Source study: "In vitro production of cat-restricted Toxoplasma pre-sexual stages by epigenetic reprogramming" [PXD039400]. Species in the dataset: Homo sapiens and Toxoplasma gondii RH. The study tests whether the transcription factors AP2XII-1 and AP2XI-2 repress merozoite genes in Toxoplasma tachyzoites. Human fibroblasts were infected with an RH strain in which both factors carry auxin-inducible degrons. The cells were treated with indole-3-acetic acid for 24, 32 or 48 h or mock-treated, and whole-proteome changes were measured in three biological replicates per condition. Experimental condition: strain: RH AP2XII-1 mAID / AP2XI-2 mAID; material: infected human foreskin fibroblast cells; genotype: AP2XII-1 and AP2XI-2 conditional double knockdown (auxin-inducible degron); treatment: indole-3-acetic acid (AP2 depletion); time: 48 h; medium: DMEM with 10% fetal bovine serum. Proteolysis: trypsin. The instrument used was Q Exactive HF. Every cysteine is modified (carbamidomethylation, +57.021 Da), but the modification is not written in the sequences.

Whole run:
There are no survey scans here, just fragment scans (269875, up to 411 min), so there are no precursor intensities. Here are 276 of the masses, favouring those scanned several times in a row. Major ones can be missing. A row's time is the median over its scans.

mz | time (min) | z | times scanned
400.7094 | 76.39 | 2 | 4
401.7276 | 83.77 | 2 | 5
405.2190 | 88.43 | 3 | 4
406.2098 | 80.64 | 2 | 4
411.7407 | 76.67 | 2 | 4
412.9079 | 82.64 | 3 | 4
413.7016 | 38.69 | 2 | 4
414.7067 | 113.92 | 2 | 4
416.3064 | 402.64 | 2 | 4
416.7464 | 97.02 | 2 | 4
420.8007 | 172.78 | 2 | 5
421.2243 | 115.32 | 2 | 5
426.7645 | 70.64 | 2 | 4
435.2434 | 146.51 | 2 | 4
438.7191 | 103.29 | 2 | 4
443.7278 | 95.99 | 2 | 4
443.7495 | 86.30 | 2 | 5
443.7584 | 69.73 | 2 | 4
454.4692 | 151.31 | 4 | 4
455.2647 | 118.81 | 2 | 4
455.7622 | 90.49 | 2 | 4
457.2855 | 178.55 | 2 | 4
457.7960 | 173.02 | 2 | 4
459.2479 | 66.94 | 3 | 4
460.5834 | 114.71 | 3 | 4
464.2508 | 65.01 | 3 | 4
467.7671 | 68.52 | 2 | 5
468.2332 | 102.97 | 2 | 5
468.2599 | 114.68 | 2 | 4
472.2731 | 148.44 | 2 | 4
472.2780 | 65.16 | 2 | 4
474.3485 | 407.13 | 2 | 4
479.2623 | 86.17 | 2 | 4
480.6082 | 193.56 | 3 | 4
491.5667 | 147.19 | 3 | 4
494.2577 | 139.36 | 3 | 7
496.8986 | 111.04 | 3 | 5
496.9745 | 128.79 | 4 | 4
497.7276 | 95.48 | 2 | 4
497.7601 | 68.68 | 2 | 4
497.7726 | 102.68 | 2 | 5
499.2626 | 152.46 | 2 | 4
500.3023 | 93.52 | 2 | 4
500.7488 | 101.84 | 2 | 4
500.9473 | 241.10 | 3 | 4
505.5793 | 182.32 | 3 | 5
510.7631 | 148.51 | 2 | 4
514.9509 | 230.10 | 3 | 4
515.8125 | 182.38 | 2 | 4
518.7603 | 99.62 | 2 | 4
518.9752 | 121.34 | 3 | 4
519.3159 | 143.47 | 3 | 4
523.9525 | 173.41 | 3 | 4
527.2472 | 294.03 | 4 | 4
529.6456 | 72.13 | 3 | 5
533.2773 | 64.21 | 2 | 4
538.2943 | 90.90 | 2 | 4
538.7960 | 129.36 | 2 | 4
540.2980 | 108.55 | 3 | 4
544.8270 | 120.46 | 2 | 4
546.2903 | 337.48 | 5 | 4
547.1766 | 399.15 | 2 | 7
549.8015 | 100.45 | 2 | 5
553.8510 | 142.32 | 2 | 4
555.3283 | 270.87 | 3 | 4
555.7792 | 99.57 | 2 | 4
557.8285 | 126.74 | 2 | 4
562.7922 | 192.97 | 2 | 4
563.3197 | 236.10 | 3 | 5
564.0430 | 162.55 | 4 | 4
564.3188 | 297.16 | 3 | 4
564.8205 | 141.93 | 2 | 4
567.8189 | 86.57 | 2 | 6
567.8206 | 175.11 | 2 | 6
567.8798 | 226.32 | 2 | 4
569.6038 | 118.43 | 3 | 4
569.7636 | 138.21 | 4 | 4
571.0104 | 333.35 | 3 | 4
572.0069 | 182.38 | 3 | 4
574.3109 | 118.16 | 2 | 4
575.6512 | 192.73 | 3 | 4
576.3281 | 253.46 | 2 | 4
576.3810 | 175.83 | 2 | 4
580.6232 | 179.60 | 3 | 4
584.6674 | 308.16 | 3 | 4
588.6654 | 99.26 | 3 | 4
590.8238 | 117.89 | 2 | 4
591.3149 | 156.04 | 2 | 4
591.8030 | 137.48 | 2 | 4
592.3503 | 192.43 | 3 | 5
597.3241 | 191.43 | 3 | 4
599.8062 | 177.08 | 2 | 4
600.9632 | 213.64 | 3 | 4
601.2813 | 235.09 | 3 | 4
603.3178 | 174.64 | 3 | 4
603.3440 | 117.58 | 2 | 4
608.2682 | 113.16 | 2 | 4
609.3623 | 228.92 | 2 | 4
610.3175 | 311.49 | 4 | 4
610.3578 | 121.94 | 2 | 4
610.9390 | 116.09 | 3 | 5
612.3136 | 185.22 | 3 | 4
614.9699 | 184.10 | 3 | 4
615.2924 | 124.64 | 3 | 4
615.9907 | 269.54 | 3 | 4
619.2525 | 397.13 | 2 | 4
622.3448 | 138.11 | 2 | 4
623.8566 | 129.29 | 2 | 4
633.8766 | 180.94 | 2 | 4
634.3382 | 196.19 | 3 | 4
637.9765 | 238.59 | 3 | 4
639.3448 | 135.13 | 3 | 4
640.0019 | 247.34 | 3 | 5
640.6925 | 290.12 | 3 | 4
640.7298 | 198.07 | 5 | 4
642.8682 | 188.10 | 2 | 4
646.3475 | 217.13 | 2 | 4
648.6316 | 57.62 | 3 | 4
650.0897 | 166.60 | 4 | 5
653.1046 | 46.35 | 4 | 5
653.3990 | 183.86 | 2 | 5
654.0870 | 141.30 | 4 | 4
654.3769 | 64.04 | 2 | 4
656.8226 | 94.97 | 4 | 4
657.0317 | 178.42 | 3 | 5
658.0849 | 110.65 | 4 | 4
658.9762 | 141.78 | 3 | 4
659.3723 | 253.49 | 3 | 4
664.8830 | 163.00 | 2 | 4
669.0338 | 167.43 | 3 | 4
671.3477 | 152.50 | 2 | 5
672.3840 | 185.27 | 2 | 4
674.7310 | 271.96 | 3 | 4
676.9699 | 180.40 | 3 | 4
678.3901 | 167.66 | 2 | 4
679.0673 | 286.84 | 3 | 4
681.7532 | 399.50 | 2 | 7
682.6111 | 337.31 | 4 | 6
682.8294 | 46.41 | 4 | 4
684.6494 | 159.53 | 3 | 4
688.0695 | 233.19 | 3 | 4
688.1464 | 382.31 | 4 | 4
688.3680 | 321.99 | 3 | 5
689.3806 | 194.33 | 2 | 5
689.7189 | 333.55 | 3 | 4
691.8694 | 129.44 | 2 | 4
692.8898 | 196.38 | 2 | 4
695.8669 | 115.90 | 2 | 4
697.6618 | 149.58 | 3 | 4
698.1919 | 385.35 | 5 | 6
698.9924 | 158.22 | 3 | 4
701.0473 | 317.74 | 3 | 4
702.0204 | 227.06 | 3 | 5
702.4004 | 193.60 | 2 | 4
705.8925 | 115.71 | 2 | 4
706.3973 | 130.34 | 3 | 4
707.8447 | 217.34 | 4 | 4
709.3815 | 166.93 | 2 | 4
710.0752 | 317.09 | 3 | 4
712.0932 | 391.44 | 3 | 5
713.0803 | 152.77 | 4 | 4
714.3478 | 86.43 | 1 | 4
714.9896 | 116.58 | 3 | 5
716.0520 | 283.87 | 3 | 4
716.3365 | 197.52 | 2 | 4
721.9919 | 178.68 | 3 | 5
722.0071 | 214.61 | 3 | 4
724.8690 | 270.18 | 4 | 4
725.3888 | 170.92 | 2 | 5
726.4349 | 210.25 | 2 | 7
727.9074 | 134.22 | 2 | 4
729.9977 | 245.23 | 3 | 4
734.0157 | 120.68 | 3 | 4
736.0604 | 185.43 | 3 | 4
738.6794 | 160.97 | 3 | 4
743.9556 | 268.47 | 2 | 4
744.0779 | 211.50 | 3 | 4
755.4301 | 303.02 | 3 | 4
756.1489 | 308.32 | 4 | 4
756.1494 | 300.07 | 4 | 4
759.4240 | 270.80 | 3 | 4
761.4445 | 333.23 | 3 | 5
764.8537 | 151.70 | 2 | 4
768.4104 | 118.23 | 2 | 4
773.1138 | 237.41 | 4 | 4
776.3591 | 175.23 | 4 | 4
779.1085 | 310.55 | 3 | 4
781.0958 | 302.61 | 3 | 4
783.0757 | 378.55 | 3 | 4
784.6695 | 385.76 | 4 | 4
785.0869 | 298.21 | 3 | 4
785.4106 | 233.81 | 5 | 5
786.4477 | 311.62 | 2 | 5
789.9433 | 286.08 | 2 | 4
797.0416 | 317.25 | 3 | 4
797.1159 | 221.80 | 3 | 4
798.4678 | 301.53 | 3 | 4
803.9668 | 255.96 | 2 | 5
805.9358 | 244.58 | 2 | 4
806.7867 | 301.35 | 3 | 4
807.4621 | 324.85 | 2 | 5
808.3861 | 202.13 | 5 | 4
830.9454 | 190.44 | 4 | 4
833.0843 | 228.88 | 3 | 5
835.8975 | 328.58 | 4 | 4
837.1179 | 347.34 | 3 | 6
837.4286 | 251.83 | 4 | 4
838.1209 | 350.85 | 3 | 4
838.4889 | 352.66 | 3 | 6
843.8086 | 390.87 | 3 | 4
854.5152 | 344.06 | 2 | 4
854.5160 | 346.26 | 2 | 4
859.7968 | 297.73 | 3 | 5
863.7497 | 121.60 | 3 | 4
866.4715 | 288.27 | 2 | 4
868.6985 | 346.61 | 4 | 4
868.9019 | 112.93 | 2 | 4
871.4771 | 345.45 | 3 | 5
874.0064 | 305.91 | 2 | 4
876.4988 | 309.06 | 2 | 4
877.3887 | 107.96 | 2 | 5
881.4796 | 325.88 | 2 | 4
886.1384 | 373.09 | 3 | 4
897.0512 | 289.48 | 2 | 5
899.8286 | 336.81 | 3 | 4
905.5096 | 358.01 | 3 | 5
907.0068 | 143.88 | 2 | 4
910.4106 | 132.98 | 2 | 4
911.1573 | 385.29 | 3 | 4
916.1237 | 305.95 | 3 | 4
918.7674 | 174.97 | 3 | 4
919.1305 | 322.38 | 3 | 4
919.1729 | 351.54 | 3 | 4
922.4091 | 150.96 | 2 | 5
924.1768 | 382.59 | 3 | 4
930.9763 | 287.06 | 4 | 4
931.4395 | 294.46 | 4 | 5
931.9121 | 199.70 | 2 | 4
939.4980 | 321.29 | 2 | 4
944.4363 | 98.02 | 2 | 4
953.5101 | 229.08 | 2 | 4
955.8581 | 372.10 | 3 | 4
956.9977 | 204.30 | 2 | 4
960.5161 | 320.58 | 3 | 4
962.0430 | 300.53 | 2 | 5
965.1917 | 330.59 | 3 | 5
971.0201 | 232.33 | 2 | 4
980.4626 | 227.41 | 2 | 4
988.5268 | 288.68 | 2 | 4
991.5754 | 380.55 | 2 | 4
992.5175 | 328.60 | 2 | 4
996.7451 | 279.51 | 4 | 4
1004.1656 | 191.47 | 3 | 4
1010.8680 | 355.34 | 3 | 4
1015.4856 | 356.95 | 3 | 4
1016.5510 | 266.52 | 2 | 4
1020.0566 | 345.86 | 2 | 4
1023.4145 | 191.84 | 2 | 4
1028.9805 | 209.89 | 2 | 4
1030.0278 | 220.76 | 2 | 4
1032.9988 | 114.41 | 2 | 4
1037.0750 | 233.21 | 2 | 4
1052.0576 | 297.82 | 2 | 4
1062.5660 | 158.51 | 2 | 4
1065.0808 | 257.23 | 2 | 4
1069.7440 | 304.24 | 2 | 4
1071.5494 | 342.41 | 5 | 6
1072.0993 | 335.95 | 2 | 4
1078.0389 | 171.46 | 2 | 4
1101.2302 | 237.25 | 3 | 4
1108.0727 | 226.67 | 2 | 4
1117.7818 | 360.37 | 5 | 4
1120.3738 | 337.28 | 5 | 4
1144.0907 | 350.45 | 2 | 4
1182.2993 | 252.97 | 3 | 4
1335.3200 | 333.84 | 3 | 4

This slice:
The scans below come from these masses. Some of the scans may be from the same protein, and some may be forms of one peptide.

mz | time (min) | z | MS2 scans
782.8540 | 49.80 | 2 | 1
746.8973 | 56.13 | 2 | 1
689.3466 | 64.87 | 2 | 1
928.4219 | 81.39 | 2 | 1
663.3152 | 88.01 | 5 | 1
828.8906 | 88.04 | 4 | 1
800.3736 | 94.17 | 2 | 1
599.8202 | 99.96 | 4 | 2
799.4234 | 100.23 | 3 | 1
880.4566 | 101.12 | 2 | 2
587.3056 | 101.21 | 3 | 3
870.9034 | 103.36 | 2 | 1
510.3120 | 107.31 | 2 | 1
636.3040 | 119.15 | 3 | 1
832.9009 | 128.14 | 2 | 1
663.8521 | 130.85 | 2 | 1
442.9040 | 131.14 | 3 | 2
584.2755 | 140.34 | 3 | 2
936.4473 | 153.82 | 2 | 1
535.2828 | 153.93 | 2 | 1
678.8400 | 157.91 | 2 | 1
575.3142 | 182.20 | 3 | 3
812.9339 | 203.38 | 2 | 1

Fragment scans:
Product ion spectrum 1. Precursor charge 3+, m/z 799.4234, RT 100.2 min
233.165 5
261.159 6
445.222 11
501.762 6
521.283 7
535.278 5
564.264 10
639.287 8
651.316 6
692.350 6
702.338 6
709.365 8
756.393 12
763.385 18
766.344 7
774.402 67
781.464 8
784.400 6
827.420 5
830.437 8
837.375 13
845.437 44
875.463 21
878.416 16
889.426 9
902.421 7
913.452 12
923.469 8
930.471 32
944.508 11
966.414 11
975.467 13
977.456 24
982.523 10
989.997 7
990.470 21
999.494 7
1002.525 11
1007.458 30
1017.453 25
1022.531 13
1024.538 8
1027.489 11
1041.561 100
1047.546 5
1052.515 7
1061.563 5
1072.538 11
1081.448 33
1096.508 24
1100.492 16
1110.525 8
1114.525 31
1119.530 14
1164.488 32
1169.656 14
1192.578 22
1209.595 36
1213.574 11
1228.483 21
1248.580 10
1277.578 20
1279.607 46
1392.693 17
Proposed peptide: VGFETIHENSIKPVAPLSENSK
Match probability: 99%
Protein: Uncharacterized protein (TGRH88_075660, A0A7J6K2Q4, Toxoplasma gondii)
Fragment annotation:
m/z 564.264: y(5)
m/z 774.402: y(7)
m/z 845.437: y(8)
m/z 944.508: y(9)
m/z 1041.561: y(10)
m/z 521.283: y(10)^2
m/z 1169.656: y(11)
m/z 875.463: y(16)^2
m/z 982.523: y(18)^2
m/z 784.400: b(7)
m/z 913.452: b(8)
m/z 1027.489: b(9)
m/z 1114.525: b(10)
m/z 756.393: y(7)-H2O
m/z 1024.538: y(10)-NH3
m/z 1096.508: b(10)-H2O
m/z 1209.595: b(11)-H2O
m/z 999.494: a(9)

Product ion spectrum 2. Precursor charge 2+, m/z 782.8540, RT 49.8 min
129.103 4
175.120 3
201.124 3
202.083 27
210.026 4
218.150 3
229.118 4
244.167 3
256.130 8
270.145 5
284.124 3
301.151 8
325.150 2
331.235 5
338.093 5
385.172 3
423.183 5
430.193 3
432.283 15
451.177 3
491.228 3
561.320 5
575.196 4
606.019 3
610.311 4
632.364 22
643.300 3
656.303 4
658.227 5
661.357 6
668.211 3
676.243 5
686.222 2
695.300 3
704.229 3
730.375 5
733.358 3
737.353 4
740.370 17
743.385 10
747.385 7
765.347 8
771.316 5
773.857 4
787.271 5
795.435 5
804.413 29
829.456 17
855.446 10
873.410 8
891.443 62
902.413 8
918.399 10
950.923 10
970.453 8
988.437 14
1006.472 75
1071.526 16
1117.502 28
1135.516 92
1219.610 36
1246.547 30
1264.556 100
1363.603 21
Proposed peptide: SNVEEDSGDAETLAK
Match probability: 99%
Protein: Capping protein alpha-like subunit, putative (BN1205_040000, B6KP49, Toxoplasma gondii)
Fragment annotation:
m/z 218.150: y(2)
m/z 331.235: y(3)
m/z 432.283: y(4)
m/z 561.320: y(5)
m/z 632.364: y(6)
m/z 747.385: y(7)
m/z 804.413: y(8)
m/z 891.443: y(9)
m/z 1006.472: y(10)
m/z 1135.516: y(11)
m/z 1264.556: y(12)
m/z 202.083: b(2)
m/z 301.151: b(3)
m/z 430.193: b(4)
m/z 129.103: y(1)-H2O
m/z 201.124: y(2)-NH3
m/z 1117.502: y(11)-H2O
m/z 1246.547: y(12)-H2O
m/z 284.124: b(3)-NH3
m/z 773.857: prec-H2O^2
m/z 229.118: internal VE

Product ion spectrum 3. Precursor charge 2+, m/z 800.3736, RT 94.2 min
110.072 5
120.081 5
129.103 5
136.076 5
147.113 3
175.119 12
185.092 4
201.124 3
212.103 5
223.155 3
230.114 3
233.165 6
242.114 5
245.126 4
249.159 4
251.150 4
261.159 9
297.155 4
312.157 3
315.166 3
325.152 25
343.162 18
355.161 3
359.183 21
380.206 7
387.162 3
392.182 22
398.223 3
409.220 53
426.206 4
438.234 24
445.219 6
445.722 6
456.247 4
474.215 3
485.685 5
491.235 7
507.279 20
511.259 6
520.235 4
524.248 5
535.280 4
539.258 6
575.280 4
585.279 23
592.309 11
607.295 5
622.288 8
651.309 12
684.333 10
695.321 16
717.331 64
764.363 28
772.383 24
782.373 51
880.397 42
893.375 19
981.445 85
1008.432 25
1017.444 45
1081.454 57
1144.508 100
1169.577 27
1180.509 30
Proposed peptide: no peptide assigned

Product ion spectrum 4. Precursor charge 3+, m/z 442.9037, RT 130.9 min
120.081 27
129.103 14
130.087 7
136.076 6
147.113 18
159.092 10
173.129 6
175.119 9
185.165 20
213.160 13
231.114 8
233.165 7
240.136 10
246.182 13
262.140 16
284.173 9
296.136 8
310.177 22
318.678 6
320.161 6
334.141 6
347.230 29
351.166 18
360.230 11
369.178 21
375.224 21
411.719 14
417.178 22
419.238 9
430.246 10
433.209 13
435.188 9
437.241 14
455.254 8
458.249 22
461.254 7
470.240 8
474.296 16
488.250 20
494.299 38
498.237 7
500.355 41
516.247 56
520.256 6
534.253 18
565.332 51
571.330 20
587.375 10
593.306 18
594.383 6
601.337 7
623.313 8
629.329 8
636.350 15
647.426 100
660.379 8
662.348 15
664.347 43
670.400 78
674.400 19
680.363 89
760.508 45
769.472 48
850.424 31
Proposed peptide: EKEFLDAFTVK
Match probability: 99%
Protein: Uncharacterized protein (TGRH88_075660, A0A7J6K2Q4, Toxoplasma gondii)
Fragment annotation:
m/z 147.113: y(1)
m/z 246.182: y(2)
m/z 347.230: y(3)
m/z 494.299: y(4)
m/z 565.332: y(5)
m/z 680.363: y(6)
m/z 534.253: b(4)
m/z 129.103: y(1)-H2O
m/z 130.087: y(1)-NH3
m/z 662.348: y(6)-H2O
m/z 240.136: b(2)-H2O
m/z 369.178: b(3)-H2O
m/z 516.247: b(4)-H2O
m/z 629.329: b(5)-H2O
m/z 320.161: internal AFT
m/z 334.141: internal DAF
m/z 435.188: internal DAFT
m/z 120.081: immonium F

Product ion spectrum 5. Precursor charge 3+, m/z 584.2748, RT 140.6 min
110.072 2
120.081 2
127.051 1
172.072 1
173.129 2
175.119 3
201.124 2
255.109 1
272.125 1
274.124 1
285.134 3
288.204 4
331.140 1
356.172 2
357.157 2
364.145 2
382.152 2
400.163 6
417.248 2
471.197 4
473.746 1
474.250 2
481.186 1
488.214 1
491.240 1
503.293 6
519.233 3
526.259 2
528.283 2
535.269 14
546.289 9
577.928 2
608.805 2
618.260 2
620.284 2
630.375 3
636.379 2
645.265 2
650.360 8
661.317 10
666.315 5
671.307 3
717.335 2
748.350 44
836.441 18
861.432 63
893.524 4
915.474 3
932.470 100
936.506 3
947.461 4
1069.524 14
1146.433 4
Proposed peptide: GNTFDFHALSDEELR
Match probability: 99%
Protein: Uncharacterized protein (TGRH88_075660, A0A7J6K2Q4, Toxoplasma gondii)
Fragment annotation:
m/z 175.119: y(1)
m/z 288.204: y(2)
m/z 417.248: y(3)
m/z 546.289: y(4)
m/z 661.317: y(5)
m/z 748.350: y(6)
m/z 861.432: y(7)
m/z 932.470: y(8)
m/z 1069.524: y(9)
m/z 535.269: y(9)^2
m/z 608.805: y(10)^2
m/z 666.315: y(11)^2
m/z 172.072: b(2)
m/z 528.283: y(4)-H2O
m/z 526.259: y(9)-H2O^2
m/z 255.109: b(3)-H2O
m/z 173.129: internal LS-CO
m/z 201.124: internal LS
m/z 285.134: internal FH
m/z 356.172: internal FHA
m/z 400.163: internal DFH
m/z 471.197: internal DFHA
m/z 110.072: immonium H
m/z 120.081: immonium F

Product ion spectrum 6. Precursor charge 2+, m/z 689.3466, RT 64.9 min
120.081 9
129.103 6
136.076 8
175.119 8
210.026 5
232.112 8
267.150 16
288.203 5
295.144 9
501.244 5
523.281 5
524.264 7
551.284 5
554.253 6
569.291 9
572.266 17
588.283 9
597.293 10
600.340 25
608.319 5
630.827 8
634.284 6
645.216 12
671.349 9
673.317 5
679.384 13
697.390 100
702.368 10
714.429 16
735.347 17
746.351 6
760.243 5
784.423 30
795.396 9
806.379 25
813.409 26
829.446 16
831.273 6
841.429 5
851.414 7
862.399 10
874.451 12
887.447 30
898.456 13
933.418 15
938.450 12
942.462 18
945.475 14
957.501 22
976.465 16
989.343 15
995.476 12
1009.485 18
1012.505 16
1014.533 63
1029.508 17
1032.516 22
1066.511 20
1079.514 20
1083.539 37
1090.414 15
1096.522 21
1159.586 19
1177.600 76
Proposed peptide: FFANNSPPDQLK
Match probability: 99%
Protein: Capping protein alpha-like subunit, putative (BN1205_040000, B6KP49, Toxoplasma gondii)
Fragment annotation:
m/z 600.340: y(5)
m/z 697.390: y(6)
m/z 784.423: y(7)
m/z 898.456: y(8)
m/z 1012.505: y(9)
m/z 1083.539: y(10)
m/z 295.144: b(2)
m/z 129.103: y(1)-H2O
m/z 679.384: y(6)-H2O
m/z 995.476: y(9)-NH3
m/z 1066.511: y(10)-NH3
m/z 267.150: a(2)
m/z 551.284: internal PPDQL
m/z 120.081: immonium F

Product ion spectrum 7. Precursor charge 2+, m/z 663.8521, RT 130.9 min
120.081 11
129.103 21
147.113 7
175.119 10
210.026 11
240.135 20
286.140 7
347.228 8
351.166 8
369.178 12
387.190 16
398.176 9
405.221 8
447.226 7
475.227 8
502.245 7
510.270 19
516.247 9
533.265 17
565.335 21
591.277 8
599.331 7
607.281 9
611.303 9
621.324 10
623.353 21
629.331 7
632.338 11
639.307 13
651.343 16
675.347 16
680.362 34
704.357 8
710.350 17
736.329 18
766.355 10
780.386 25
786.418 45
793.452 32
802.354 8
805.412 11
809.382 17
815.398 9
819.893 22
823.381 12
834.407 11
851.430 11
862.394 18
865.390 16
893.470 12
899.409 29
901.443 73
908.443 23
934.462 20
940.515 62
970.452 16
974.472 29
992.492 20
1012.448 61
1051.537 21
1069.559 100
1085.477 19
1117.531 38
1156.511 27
Same neutral mass as scan 4, at another charge and at about the same time. Recurring here: scan 4's y(1), y(3), y(5) and y(6).
Proposed peptide: EKEFLDAFTVK
Match probability: 99%
Protein: Uncharacterized protein (TGRH88_075660, A0A7J6K2Q4, Toxoplasma gondii)
Fragment annotation:
m/z 147.113: y(1)
m/z 347.228: y(3)
m/z 565.335: y(5)
m/z 680.362: y(6)
m/z 793.452: y(7)
m/z 940.515: y(8)
m/z 1069.559: y(9)
m/z 599.331: y(10)^2
m/z 387.190: b(3)
m/z 129.103: y(1)-H2O
m/z 240.135: b(2)-H2O
m/z 369.178: b(3)-H2O
m/z 516.247: b(4)-H2O
m/z 629.331: b(5)-H2O
m/z 815.398: b(7)-H2O
m/z 447.226: internal FLDA
m/z 120.081: immonium F

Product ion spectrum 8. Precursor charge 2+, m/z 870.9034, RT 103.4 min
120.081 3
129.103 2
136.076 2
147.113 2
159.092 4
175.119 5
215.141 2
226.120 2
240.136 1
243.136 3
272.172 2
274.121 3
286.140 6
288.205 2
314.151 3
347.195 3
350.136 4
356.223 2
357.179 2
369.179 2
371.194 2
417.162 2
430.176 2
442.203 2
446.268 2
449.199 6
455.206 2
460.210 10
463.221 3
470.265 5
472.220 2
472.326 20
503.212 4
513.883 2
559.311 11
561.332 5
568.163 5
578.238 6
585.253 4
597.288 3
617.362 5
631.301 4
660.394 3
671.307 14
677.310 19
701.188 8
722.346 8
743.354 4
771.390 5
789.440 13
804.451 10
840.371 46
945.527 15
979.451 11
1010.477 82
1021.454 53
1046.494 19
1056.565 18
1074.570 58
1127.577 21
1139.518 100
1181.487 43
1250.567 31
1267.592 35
Proposed peptide: VADWQEGLYVENCR via the M+2 peak
Match probability: 99%
Protein: Capping protein alpha-like subunit, putative (BN1205_040000, B6KP49, Toxoplasma gondii)
Fragment annotation:
m/z 175.119: y(1)
m/z 449.199: y(3)
m/z 578.238: y(4)
m/z 677.310: y(5)
m/z 840.371: y(6)
m/z 1010.477: y(8)
m/z 1139.518: y(9)
m/z 1267.592: y(10)
m/z 286.140: b(3)
m/z 472.220: b(4)
m/z 1250.567: y(10)-NH3
m/z 430.176: internal DWQ
m/z 463.221: internal EGLY
m/z 136.076: immonium Y
m/z 159.092: immonium W

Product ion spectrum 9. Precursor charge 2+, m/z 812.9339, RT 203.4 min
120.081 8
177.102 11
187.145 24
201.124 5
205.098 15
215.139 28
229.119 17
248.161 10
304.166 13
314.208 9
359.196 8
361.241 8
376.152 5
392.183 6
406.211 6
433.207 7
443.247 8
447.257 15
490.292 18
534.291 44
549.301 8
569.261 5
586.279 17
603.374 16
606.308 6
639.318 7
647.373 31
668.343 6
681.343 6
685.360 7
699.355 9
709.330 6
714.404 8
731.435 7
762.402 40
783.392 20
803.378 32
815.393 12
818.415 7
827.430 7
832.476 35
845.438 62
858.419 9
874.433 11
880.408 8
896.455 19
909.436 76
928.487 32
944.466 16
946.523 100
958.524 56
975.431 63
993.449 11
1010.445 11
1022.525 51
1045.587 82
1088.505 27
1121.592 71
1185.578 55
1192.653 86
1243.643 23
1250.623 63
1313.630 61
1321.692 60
Proposed peptide: GFVEFVNTQLEITK
Match probability: 99%
Protein: Uncharacterized protein (TGRH88_075660, A0A7J6K2Q4, Toxoplasma gondii)
Fragment annotation:
m/z 248.161: y(2)
m/z 361.241: y(3)
m/z 490.292: y(4)
m/z 603.374: y(5)
m/z 731.435: y(6)
m/z 832.476: y(7)
m/z 946.523: y(8)
m/z 1045.587: y(9)
m/z 1192.653: y(10)
m/z 1321.692: y(11)
m/z 205.098: b(2)
m/z 304.166: b(3)
m/z 433.207: b(4)
m/z 714.404: y(6)-NH3
m/z 177.102: a(2)
m/z 120.081: immonium F

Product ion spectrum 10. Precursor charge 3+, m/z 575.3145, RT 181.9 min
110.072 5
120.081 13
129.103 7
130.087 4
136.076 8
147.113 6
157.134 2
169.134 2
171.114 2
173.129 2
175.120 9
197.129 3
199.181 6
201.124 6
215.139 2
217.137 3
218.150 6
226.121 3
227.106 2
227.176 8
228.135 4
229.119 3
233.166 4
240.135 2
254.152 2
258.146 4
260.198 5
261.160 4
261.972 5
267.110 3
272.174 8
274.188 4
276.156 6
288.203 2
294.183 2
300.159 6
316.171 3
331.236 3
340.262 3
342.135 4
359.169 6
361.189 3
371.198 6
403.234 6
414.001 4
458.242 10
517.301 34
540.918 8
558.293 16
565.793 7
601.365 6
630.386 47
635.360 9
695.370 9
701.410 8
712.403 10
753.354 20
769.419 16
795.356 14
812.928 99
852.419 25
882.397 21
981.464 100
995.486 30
Proposed peptide: VSDRPPAEELLGELAK
Match probability: 99%
Protein: PWI domain-containing protein (BN1205_018050, B9Q643, Toxoplasma gondii)
Fragment annotation:
m/z 147.113: y(1)
m/z 218.150: y(2)
m/z 331.236: y(3)
m/z 517.301: y(5)
m/z 630.386: y(6)
m/z 769.419: y(14)^2
m/z 812.928: y(15)^2
m/z 458.242: b(4)
m/z 852.419: b(8)
m/z 981.464: b(9)
m/z 129.103: y(1)-H2O
m/z 130.087: y(1)-NH3
m/z 201.124: y(2)-NH3
m/z 171.114: internal LG
m/z 199.181: internal LL-CO
m/z 227.176: internal LL
m/z 300.159: internal LGE
m/z 359.169: internal SDR

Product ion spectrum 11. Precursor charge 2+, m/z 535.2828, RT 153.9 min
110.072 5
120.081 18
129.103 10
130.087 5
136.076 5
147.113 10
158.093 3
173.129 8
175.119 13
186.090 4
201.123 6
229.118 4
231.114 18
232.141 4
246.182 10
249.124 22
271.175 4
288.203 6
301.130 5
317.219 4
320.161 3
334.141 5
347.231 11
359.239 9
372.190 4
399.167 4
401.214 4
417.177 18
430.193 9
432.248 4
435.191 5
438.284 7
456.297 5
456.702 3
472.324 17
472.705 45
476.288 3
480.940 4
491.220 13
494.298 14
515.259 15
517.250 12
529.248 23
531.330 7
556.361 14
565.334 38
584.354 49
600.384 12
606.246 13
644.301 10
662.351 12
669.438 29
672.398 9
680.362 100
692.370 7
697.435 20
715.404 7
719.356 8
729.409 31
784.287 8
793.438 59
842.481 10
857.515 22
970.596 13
Relative to scan 4, the neutral mass is about 257.14 Da lighter. Recurring here: that scan's y(1), y(2), y(3), y(4), y(5) and y(6).
Proposed peptide: EFLDAFTVK
Match probability: 99%
Protein: Uncharacterized protein (TGRH88_075660, A0A7J6K2Q4, Toxoplasma gondii)
Fragment annotation:
m/z 147.113: y(1)
m/z 246.182: y(2)
m/z 347.231: y(3)
m/z 494.298: y(4)
m/z 565.334: y(5)
m/z 680.362: y(6)
m/z 129.103: y(1)-H2O
m/z 130.087: y(1)-NH3
m/z 476.288: y(4)-H2O
m/z 662.351: y(6)-H2O
m/z 372.190: b(3)-H2O
m/z 249.124: a(2)
m/z 320.161: internal AFT
m/z 334.141: internal DAF
m/z 435.191: internal DAFT
m/z 120.081: immonium F

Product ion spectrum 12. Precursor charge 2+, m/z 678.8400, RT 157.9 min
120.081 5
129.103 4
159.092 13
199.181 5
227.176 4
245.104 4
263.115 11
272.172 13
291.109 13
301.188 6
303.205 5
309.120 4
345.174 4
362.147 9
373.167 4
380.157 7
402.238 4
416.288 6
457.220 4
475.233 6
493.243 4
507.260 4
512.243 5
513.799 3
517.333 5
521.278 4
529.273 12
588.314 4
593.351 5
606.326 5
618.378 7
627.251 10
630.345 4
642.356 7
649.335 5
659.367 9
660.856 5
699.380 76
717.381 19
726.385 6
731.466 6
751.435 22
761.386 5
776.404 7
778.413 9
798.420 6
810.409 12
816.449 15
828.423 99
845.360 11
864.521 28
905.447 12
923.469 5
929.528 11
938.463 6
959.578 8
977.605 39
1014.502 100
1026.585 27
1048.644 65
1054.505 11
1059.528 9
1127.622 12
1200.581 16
Proposed peptide: GVWWEGLQEPR
Match probability: 99%
Protein: PWI domain-containing protein (BN1205_018050, B9Q643, Toxoplasma gondii)
Fragment annotation:
m/z 272.172: y(2)
m/z 529.273: y(4)
m/z 642.356: y(5)
m/z 699.380: y(6)
m/z 828.423: y(7)
m/z 1014.502: y(8)
m/z 1200.581: y(9)
m/z 512.243: y(4)-NH3
m/z 129.103: a(2)
m/z 345.174: internal WW-CO
m/z 373.167: internal WW
m/z 159.092: immonium W
Probable second peptide in the scan: ILTPLVSLDTPGK/2 at m/z 677.40, with b(2) 227.176, y(3) 301.188, y(4) 402.238, y(6) 630.345, y(7) 717.381, y(8) 816.449, y(9) 929.528, y(10) 1026.585

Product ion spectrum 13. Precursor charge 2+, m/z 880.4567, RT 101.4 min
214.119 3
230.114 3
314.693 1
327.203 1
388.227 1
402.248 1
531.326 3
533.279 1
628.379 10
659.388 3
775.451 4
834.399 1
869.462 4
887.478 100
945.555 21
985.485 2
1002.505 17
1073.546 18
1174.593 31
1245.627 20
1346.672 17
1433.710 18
Proposed peptide: VNLSTATADPMGTVVQR
Match probability: 99%
Protein: Uncharacterized protein (TGRH88_075660, A0A7J6K2Q4, Toxoplasma gondii)
Fragment annotation:
m/z 402.248: y(3)
m/z 659.388: y(6)
m/z 887.478: y(8)
m/z 1002.505: y(9)
m/z 1073.546: y(10)
m/z 1174.593: y(11)
m/z 1245.627: y(12)
m/z 1346.672: y(13)
m/z 1433.710: y(14)
m/z 214.119: b(2)
m/z 327.203: b(3)
m/z 869.462: y(8)-H2O
m/z 985.485: y(9)-NH3

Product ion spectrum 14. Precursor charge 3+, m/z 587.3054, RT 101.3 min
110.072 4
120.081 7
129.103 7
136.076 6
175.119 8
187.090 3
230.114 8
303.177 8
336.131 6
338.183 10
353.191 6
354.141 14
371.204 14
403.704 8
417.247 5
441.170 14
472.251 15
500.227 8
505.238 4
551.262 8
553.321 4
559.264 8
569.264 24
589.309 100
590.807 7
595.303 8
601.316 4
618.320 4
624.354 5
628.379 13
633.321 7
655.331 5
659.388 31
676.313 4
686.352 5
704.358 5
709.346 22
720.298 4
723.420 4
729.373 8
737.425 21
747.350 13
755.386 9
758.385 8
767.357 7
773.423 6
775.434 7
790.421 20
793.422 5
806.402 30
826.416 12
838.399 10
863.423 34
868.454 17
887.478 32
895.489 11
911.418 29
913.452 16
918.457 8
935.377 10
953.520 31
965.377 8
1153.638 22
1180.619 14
Proposed peptide: VNLSTATADPMGTVVQR
Match probability: 90%
Protein: Uncharacterized protein (TGRH88_075660, A0A7J6K2Q4, Toxoplasma gondii)
Fragment annotation:
m/z 175.119: y(1)
m/z 303.177: y(2)
m/z 659.388: y(6)
m/z 790.421: y(7)
m/z 887.478: y(8)

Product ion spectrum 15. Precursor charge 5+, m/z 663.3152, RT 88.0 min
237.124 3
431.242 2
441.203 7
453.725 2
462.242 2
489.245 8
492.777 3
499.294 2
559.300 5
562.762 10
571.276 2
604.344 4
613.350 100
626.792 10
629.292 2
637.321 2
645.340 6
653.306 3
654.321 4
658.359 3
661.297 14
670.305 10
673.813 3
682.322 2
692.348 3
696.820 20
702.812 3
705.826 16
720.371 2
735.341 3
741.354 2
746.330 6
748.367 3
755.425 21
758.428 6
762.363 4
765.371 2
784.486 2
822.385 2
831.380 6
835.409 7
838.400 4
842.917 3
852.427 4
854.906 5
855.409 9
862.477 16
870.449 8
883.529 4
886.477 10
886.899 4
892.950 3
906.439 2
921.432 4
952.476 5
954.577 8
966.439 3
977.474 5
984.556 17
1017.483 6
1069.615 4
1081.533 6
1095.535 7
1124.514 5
Proposed peptide: SRPELHDAAM(ox)QSAIQGLSGSDGAM(ox)DPVGAHFK
Match probability: 99%
Protein: Uncharacterized protein (TGRH88_075660, A0A7J6K2Q4, Toxoplasma gondii)
Fragment annotation:
m/z 431.242: y(3)
m/z 559.300: y(5)
m/z 658.359: y(6)
m/z 755.425: y(7)
m/z 870.449: y(8)
m/z 1017.483: y(9)
m/z 702.812: y(14)^2
m/z 746.330: y(15)^2
m/z 831.380: y(17)^2
m/z 720.371: b(6)
m/z 835.409: b(7)
m/z 906.439: b(8)
m/z 453.725: b(8)^2
m/z 977.474: b(9)
m/z 489.245: b(9)^2
m/z 1124.514: b(10)
m/z 562.762: b(10)^2
m/z 626.792: b(11)^2
m/z 670.305: b(12)^2
m/z 705.826: b(13)^2
m/z 762.363: b(14)^2
m/z 854.906: b(16)^2
m/z 852.427: y(8)-H2O
m/z 822.385: y(17)-H2O^2
m/z 886.899: y(18)-NH3^2
m/z 661.297: b(12)-H2O^2
m/z 696.820: b(13)-H2O^2
m/z 855.409: b(16)^2+i

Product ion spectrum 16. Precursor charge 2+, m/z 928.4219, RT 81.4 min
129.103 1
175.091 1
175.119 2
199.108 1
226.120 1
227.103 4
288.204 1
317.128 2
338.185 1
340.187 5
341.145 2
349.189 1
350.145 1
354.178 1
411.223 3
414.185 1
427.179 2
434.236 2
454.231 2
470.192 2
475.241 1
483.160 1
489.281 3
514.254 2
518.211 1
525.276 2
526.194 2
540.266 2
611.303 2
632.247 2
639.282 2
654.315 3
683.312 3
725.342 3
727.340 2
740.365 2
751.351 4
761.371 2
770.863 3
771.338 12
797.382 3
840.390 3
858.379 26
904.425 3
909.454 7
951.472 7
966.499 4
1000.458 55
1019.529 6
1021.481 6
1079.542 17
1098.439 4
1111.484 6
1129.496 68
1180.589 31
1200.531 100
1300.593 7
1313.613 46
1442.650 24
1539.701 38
Proposed peptide: AMNPELAEAASSCSVYR
Match probability: 99%
Protein: PWI domain-containing protein (BN1205_018050, B9Q643, Toxoplasma gondii)
Fragment annotation:
m/z 175.119: y(1)
m/z 338.185: y(2)
m/z 771.338: y(6)
m/z 858.379: y(7)
m/z 1000.458: y(9)
m/z 1129.496: y(10)
m/z 1200.531: y(11)
m/z 1313.613: y(12)
m/z 1442.650: y(13)
m/z 1539.701: y(14)
m/z 317.128: b(3)
m/z 414.185: b(4)
m/z 727.340: b(7)
m/z 1111.484: y(10)-H2O
m/z 526.194: b(5)-NH3
m/z 639.282: b(6)-NH3
m/z 175.091: a(2)
m/z 199.108: internal PE-CO
m/z 227.103: internal PE
m/z 340.187: internal PEL
m/z 341.145: internal NPE
m/z 411.223: internal PELA
m/z 454.231: internal NPEL
m/z 540.266: internal PELAE
m/z 611.303: internal PELAEA

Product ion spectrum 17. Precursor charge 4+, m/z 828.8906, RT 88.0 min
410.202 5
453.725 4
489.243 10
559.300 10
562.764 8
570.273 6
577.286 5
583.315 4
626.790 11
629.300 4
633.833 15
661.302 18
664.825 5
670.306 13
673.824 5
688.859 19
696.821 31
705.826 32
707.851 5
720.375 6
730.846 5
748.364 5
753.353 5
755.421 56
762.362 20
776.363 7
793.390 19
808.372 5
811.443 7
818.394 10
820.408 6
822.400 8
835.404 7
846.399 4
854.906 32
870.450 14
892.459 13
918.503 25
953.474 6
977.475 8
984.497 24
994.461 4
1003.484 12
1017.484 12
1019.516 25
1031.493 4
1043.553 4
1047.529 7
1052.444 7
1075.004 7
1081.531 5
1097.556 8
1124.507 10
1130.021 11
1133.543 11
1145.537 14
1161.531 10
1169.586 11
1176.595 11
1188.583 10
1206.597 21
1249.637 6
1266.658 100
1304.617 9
Same neutral mass as scan 15, in a different charge state and at about the same time. The peaks in common include that scan's b(12)^2, b(13)^2, b(14)^2, b(16)^2, y(5), y(7), y(8) and y(9).
Proposed peptide: SRPELHDAAM(ox)QSAIQGLSGSDGAM(ox)DPVGAHFK
Match probability: 99%
Protein: Uncharacterized protein (TGRH88_075660, A0A7J6K2Q4, Toxoplasma gondii)
Fragment annotation:
m/z 559.300: y(5)
m/z 755.421: y(7)
m/z 870.450: y(8)
m/z 1017.484: y(9)
m/z 1145.537: y(11)
m/z 583.315: b(5)
m/z 720.375: b(6)
m/z 835.404: b(7)
m/z 453.725: b(8)^2
m/z 977.475: b(9)
m/z 489.243: b(9)^2
m/z 1124.507: b(10)
m/z 562.764: b(10)^2
m/z 626.790: b(11)^2
m/z 670.306: b(12)^2
m/z 705.826: b(13)^2
m/z 762.362: b(14)^2
m/z 854.906: b(16)^2
m/z 570.273: b(16)^3
m/z 661.302: b(12)-H2O^2
m/z 696.821: b(13)-H2O^2
m/z 753.353: b(14)-H2O^2
m/z 846.399: b(16)-NH3^2

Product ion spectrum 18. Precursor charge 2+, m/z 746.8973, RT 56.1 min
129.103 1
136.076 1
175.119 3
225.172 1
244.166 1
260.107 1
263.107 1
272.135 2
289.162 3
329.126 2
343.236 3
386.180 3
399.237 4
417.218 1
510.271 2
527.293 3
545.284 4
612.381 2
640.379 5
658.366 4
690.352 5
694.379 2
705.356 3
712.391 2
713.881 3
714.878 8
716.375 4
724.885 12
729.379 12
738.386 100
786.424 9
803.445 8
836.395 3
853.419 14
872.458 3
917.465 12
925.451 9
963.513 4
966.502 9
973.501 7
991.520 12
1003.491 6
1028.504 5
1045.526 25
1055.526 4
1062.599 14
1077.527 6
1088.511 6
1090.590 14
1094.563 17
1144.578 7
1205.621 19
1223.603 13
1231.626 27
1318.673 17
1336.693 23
Proposed peptide: RLEQLYSTVNNR
Match probability: 99%
Protein: Uncharacterized protein (TGRH88_075660, A0A7J6K2Q4, Toxoplasma gondii)
Fragment annotation:
m/z 175.119: y(1)
m/z 289.162: y(2)
m/z 690.352: y(6)
m/z 853.419: y(7)
m/z 966.502: y(8)
m/z 1094.563: y(9)
m/z 1223.603: y(10)
m/z 1336.693: y(11)
m/z 399.237: b(3)
m/z 527.293: b(4)
m/z 640.379: b(5)
m/z 803.445: b(6)
m/z 991.520: b(8)
m/z 1090.590: b(9)
m/z 1318.673: b(11)
m/z 272.135: y(2)-NH3
m/z 386.180: y(3)-NH3
m/z 836.395: y(7)-NH3
m/z 1077.527: y(9)-NH3
m/z 510.271: b(4)-NH3
m/z 786.424: b(6)-NH3
m/z 872.458: b(7)-H2O
m/z 973.501: b(8)-H2O
m/z 612.381: a(5)
m/z 1062.599: a(9)
m/z 738.386: prec-NH3^2
m/z 136.076: immonium Y
Probable second peptide in the scan: MDGTYACSYTPVK/2 at m/z 746.83, with y(3) 343.236, y(6) 694.379, y(8) 925.451, y(9) 1088.511

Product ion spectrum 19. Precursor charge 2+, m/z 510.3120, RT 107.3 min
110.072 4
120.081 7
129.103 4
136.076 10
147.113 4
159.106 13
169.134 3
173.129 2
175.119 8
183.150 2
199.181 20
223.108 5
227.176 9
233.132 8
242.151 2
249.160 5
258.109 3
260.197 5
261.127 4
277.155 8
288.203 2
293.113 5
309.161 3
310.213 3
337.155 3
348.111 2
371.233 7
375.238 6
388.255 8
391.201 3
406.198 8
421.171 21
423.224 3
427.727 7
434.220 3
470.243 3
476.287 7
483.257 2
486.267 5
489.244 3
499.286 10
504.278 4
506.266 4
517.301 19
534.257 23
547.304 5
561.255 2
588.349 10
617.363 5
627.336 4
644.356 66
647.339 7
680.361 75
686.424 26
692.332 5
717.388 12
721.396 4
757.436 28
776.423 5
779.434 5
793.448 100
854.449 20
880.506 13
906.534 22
Proposed peptide: LLIYEQLK
Match probability: 99%
Protein: PWI domain-containing protein (BN1205_018050, B9Q643, Toxoplasma gondii)
Fragment annotation:
m/z 147.113: y(1)
m/z 260.197: y(2)
m/z 388.255: y(3)
m/z 517.301: y(4)
m/z 680.361: y(5)
m/z 793.448: y(6)
m/z 906.534: y(7)
m/z 227.176: b(2)
m/z 129.103: y(1)-H2O
m/z 371.233: y(3)-NH3
m/z 499.286: y(4)-H2O
m/z 776.423: y(6)-NH3
m/z 199.181: a(2)
m/z 242.151: internal QL
m/z 249.160: internal IY-CO
m/z 258.109: internal EQ
m/z 277.155: internal IY
m/z 293.113: internal YE
m/z 406.198: internal IYE
m/z 421.171: internal YEQ
m/z 534.257: internal IYEQ
m/z 136.076: immonium Y

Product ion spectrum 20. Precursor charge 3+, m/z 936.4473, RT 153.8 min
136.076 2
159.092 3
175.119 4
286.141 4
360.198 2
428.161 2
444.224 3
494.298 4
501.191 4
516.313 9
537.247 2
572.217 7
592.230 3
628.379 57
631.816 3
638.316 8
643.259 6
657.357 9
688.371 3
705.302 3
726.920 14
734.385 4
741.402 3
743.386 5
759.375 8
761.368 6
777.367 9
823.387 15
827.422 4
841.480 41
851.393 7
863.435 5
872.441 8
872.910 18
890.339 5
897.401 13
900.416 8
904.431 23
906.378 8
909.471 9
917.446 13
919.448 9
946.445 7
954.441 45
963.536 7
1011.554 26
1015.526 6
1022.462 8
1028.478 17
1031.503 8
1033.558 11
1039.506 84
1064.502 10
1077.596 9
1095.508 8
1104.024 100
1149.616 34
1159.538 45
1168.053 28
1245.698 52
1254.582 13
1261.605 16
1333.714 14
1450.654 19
Proposed peptide: VADWQEGLYVENCRDVEDPTALAR via the M+1 peak
Match probability: 90%
Protein: Capping protein alpha-like subunit, putative (BN1205_040000, B6KP49, Toxoplasma gondii)
Fragment annotation:
m/z 175.119: y(1)
m/z 628.379: y(6)
m/z 872.441: y(8)
m/z 823.387: y(14)^2
m/z 872.910: y(15)^2
m/z 954.441: y(16)^2
m/z 1039.506: y(18)^2
m/z 1104.024: y(19)^2
m/z 1168.053: y(20)^2
m/z 286.141: b(3)
m/z 1095.508: y(19)-NH3^2
m/z 1159.538: y(20)-NH3^2
m/z 136.076: immonium Y
m/z 159.092: immonium W

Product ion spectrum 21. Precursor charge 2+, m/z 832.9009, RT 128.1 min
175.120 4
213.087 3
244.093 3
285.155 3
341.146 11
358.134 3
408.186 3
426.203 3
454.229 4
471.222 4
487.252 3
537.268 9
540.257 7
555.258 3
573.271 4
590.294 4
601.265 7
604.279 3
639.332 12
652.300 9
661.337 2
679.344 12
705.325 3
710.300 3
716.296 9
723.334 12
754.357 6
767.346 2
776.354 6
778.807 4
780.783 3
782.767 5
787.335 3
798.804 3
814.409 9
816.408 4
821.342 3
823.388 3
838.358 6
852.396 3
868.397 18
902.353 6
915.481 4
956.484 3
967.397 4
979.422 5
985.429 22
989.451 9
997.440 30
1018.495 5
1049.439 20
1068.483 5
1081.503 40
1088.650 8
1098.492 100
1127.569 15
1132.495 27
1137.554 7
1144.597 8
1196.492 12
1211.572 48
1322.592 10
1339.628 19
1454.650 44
Proposed peptide: IPDQLTENDVSFMR
Match probability: 99%
Protein: Acid phosphatase (BN1205_068940, B9PN35, Toxoplasma gondii)
Fragment annotation:
m/z 175.120: y(1)
m/z 540.257: y(4)
m/z 639.332: y(5)
m/z 754.357: y(6)
m/z 868.397: y(7)
m/z 997.440: y(8)
m/z 1098.492: y(9)
m/z 1211.572: y(10)
m/z 1339.628: y(11)
m/z 1454.650: y(12)
m/z 776.354: y(13)^2
m/z 454.229: b(4)
m/z 979.422: y(8)-H2O
m/z 1322.592: y(11)-NH3
m/z 767.346: y(13)-H2O^2
m/z 213.087: internal PD
m/z 244.093: internal DQ
m/z 341.146: internal PDQ

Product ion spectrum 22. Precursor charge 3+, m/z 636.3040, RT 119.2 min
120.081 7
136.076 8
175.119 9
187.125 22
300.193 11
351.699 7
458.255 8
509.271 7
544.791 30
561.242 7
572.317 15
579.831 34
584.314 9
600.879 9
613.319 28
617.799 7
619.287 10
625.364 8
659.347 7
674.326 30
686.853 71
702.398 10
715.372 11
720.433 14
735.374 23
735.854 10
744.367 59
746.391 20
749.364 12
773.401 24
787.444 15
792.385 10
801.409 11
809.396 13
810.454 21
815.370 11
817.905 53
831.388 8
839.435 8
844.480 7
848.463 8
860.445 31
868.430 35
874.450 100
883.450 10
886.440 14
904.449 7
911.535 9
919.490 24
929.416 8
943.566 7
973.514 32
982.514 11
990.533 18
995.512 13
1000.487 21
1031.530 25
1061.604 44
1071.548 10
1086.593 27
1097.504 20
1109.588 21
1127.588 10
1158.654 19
Compared with scan 5, this peptide measures about 156.09 Da heavier. The peaks in common include scan 5's y(1). Moved by the same mass, divided by the ion's charge: scan 5's y(6) to 904.449 (y(7) here), y(9)^2 to 613.319 (y(10)^2 here), y(10)^2 to 686.853 (y(11)^2 here), y(11)^2 to 744.367 (y(12)^2 here).
Proposed peptide: GNTFDFHALSDEELRR
Match probability: 90%
Protein: Uncharacterized protein (TGRH88_075660, A0A7J6K2Q4, Toxoplasma gondii)
Fragment annotation:
m/z 175.119: y(1)
m/z 702.398: y(5)
m/z 351.699: y(5)^2
m/z 904.449: y(7)
m/z 509.271: y(8)^2
m/z 544.791: y(9)^2
m/z 613.319: y(10)^2
m/z 686.853: y(11)^2
m/z 744.367: y(12)^2
m/z 817.905: y(13)^2
m/z 868.430: y(14)^2
m/z 886.440: y(7)-H2O
m/z 1071.548: y(9)-NH3
m/z 735.854: y(12)-NH3^2
m/z 809.396: y(13)-NH3^2
m/z 120.081: immonium F

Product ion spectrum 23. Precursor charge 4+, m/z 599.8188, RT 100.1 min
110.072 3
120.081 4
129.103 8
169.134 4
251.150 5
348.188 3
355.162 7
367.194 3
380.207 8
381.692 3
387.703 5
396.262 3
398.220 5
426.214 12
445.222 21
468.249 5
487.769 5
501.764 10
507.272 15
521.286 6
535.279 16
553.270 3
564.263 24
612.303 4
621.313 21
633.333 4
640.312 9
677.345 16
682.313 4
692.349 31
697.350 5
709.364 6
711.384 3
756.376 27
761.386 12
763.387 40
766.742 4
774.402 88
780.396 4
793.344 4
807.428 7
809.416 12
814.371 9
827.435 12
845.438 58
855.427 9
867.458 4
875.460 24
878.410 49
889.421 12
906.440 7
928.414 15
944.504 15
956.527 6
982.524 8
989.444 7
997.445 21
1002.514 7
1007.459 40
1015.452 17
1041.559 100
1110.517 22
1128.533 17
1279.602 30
The same neutral mass as scan 1, at another charge and at about the same time. Shared peaks include that scan's y(5), y(7), y(8), y(9), y(10), y(10)^2, y(16)^2 and y(18)^2.
Proposed peptide: VGFETIHENSIKPVAPLSENSK
Match probability: 90%
Protein: Uncharacterized protein (TGRH88_075660, A0A7J6K2Q4, Toxoplasma gondii)
Fragment annotation:
m/z 348.188: y(3)
m/z 564.263: y(5)
m/z 677.345: y(6)
m/z 774.402: y(7)
m/z 387.703: y(7)^2
m/z 845.438: y(8)
m/z 944.504: y(9)
m/z 1041.559: y(10)
m/z 521.286: y(10)^2
m/z 875.460: y(16)^2
m/z 982.524: y(18)^2
m/z 827.435: y(8)-H2O
m/z 129.103: a(2)
m/z 396.262: internal KPVA
m/z 110.072: immonium H
m/z 120.081: immonium F
Probable second peptide in the scan: HLFHPEQLISGKEDAANNFAR/4 at m/z 599.31, with b(2) 251.150, b(3) 398.220, b(4) 535.279, y(5) 621.313, y(6) 692.349, y(7) 763.387, y(8) 878.410, b(8) 1002.514, y(9) 1007.459, y(12) 1279.602

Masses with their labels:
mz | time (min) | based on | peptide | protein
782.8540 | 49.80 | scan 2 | SNVEEDSGDAETLAK | Capping protein alpha-like subunit, putative (B6KP49)
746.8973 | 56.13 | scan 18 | RLEQLYSTVNNR | Uncharacterized protein (A0A7J6K2Q4)
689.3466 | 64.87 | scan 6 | FFANNSPPDQLK | Capping protein alpha-like subunit, putative (B6KP49)
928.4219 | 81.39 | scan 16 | AMNPELAEAASSCSVYR | PWI domain-containing protein (B9Q643)
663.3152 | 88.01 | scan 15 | SRPELHDAAM(ox)QSAIQGLSGSDGAM(ox)DPVGAHFK | Uncharacterized protein (A0A7J6K2Q4)
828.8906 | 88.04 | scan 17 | SRPELHDAAM(ox)QSAIQGLSGSDGAM(ox)DPVGAHFK | Uncharacterized protein (A0A7J6K2Q4)
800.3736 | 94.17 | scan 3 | unassigned | -
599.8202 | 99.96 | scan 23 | VGFETIHENSIKPVAPLSENSK | Uncharacterized protein (A0A7J6K2Q4)
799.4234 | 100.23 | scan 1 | VGFETIHENSIKPVAPLSENSK | Uncharacterized protein (A0A7J6K2Q4)
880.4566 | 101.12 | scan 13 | VNLSTATADPMGTVVQR | Uncharacterized protein (A0A7J6K2Q4)
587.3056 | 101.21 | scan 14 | VNLSTATADPMGTVVQR | Uncharacterized protein (A0A7J6K2Q4)
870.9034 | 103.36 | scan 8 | VADWQEGLYVENCR via the M+2 peak | Capping protein alpha-like subunit, putative (B6KP49)
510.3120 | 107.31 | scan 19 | LLIYEQLK | PWI domain-containing protein (B9Q643)
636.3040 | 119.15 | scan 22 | GNTFDFHALSDEELRR | Uncharacterized protein (A0A7J6K2Q4)
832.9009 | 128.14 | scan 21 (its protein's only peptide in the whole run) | IPDQLTENDVSFMR | Acid phosphatase (B9PN35) (rests on one peptide)
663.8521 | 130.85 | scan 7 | EKEFLDAFTVK | Uncharacterized protein (A0A7J6K2Q4)
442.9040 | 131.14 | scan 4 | EKEFLDAFTVK | Uncharacterized protein (A0A7J6K2Q4)
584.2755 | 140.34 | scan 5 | GNTFDFHALSDEELR | Uncharacterized protein (A0A7J6K2Q4)
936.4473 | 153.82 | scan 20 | VADWQEGLYVENCRDVEDPTALAR via the M+1 peak | Capping protein alpha-like subunit, putative (B6KP49)
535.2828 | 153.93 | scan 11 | EFLDAFTVK | Uncharacterized protein (A0A7J6K2Q4)
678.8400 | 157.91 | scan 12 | GVWWEGLQEPR | PWI domain-containing protein (B9Q643)
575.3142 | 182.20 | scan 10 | VSDRPPAEELLGELAK | PWI domain-containing protein (B9Q643)
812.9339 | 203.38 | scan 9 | GFVEFVNTQLEITK | Uncharacterized protein (A0A7J6K2Q4)

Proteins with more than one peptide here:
- Scans 1, 4, 5, 7, 9, 11, 13, 14, 15, 17, 18, 22 and 23: 9 peptides of Uncharacterized protein (TGRH88_075660, A0A7J6K2Q4, Toxoplasma gondii). These scans cover residues 401-432, 441-457, 466-476 and 493-555 of its 571 residues.
- Scans 2, 6, 8 and 20: 4 peptides of Capping protein alpha-like subunit, putative (BN1205_040000, B6KP49, Toxoplasma gondii). These scans cover residues 20-34, 41-52 and 349-372 of its 424 residues.
- Scans 10, 12, 16 and 19: 4 peptides of PWI domain-containing protein (BN1205_018050, B9Q643, Toxoplasma gondii). These scans cover residues 381-397, 480-490, 739-754 and 770-777 of its 783 residues.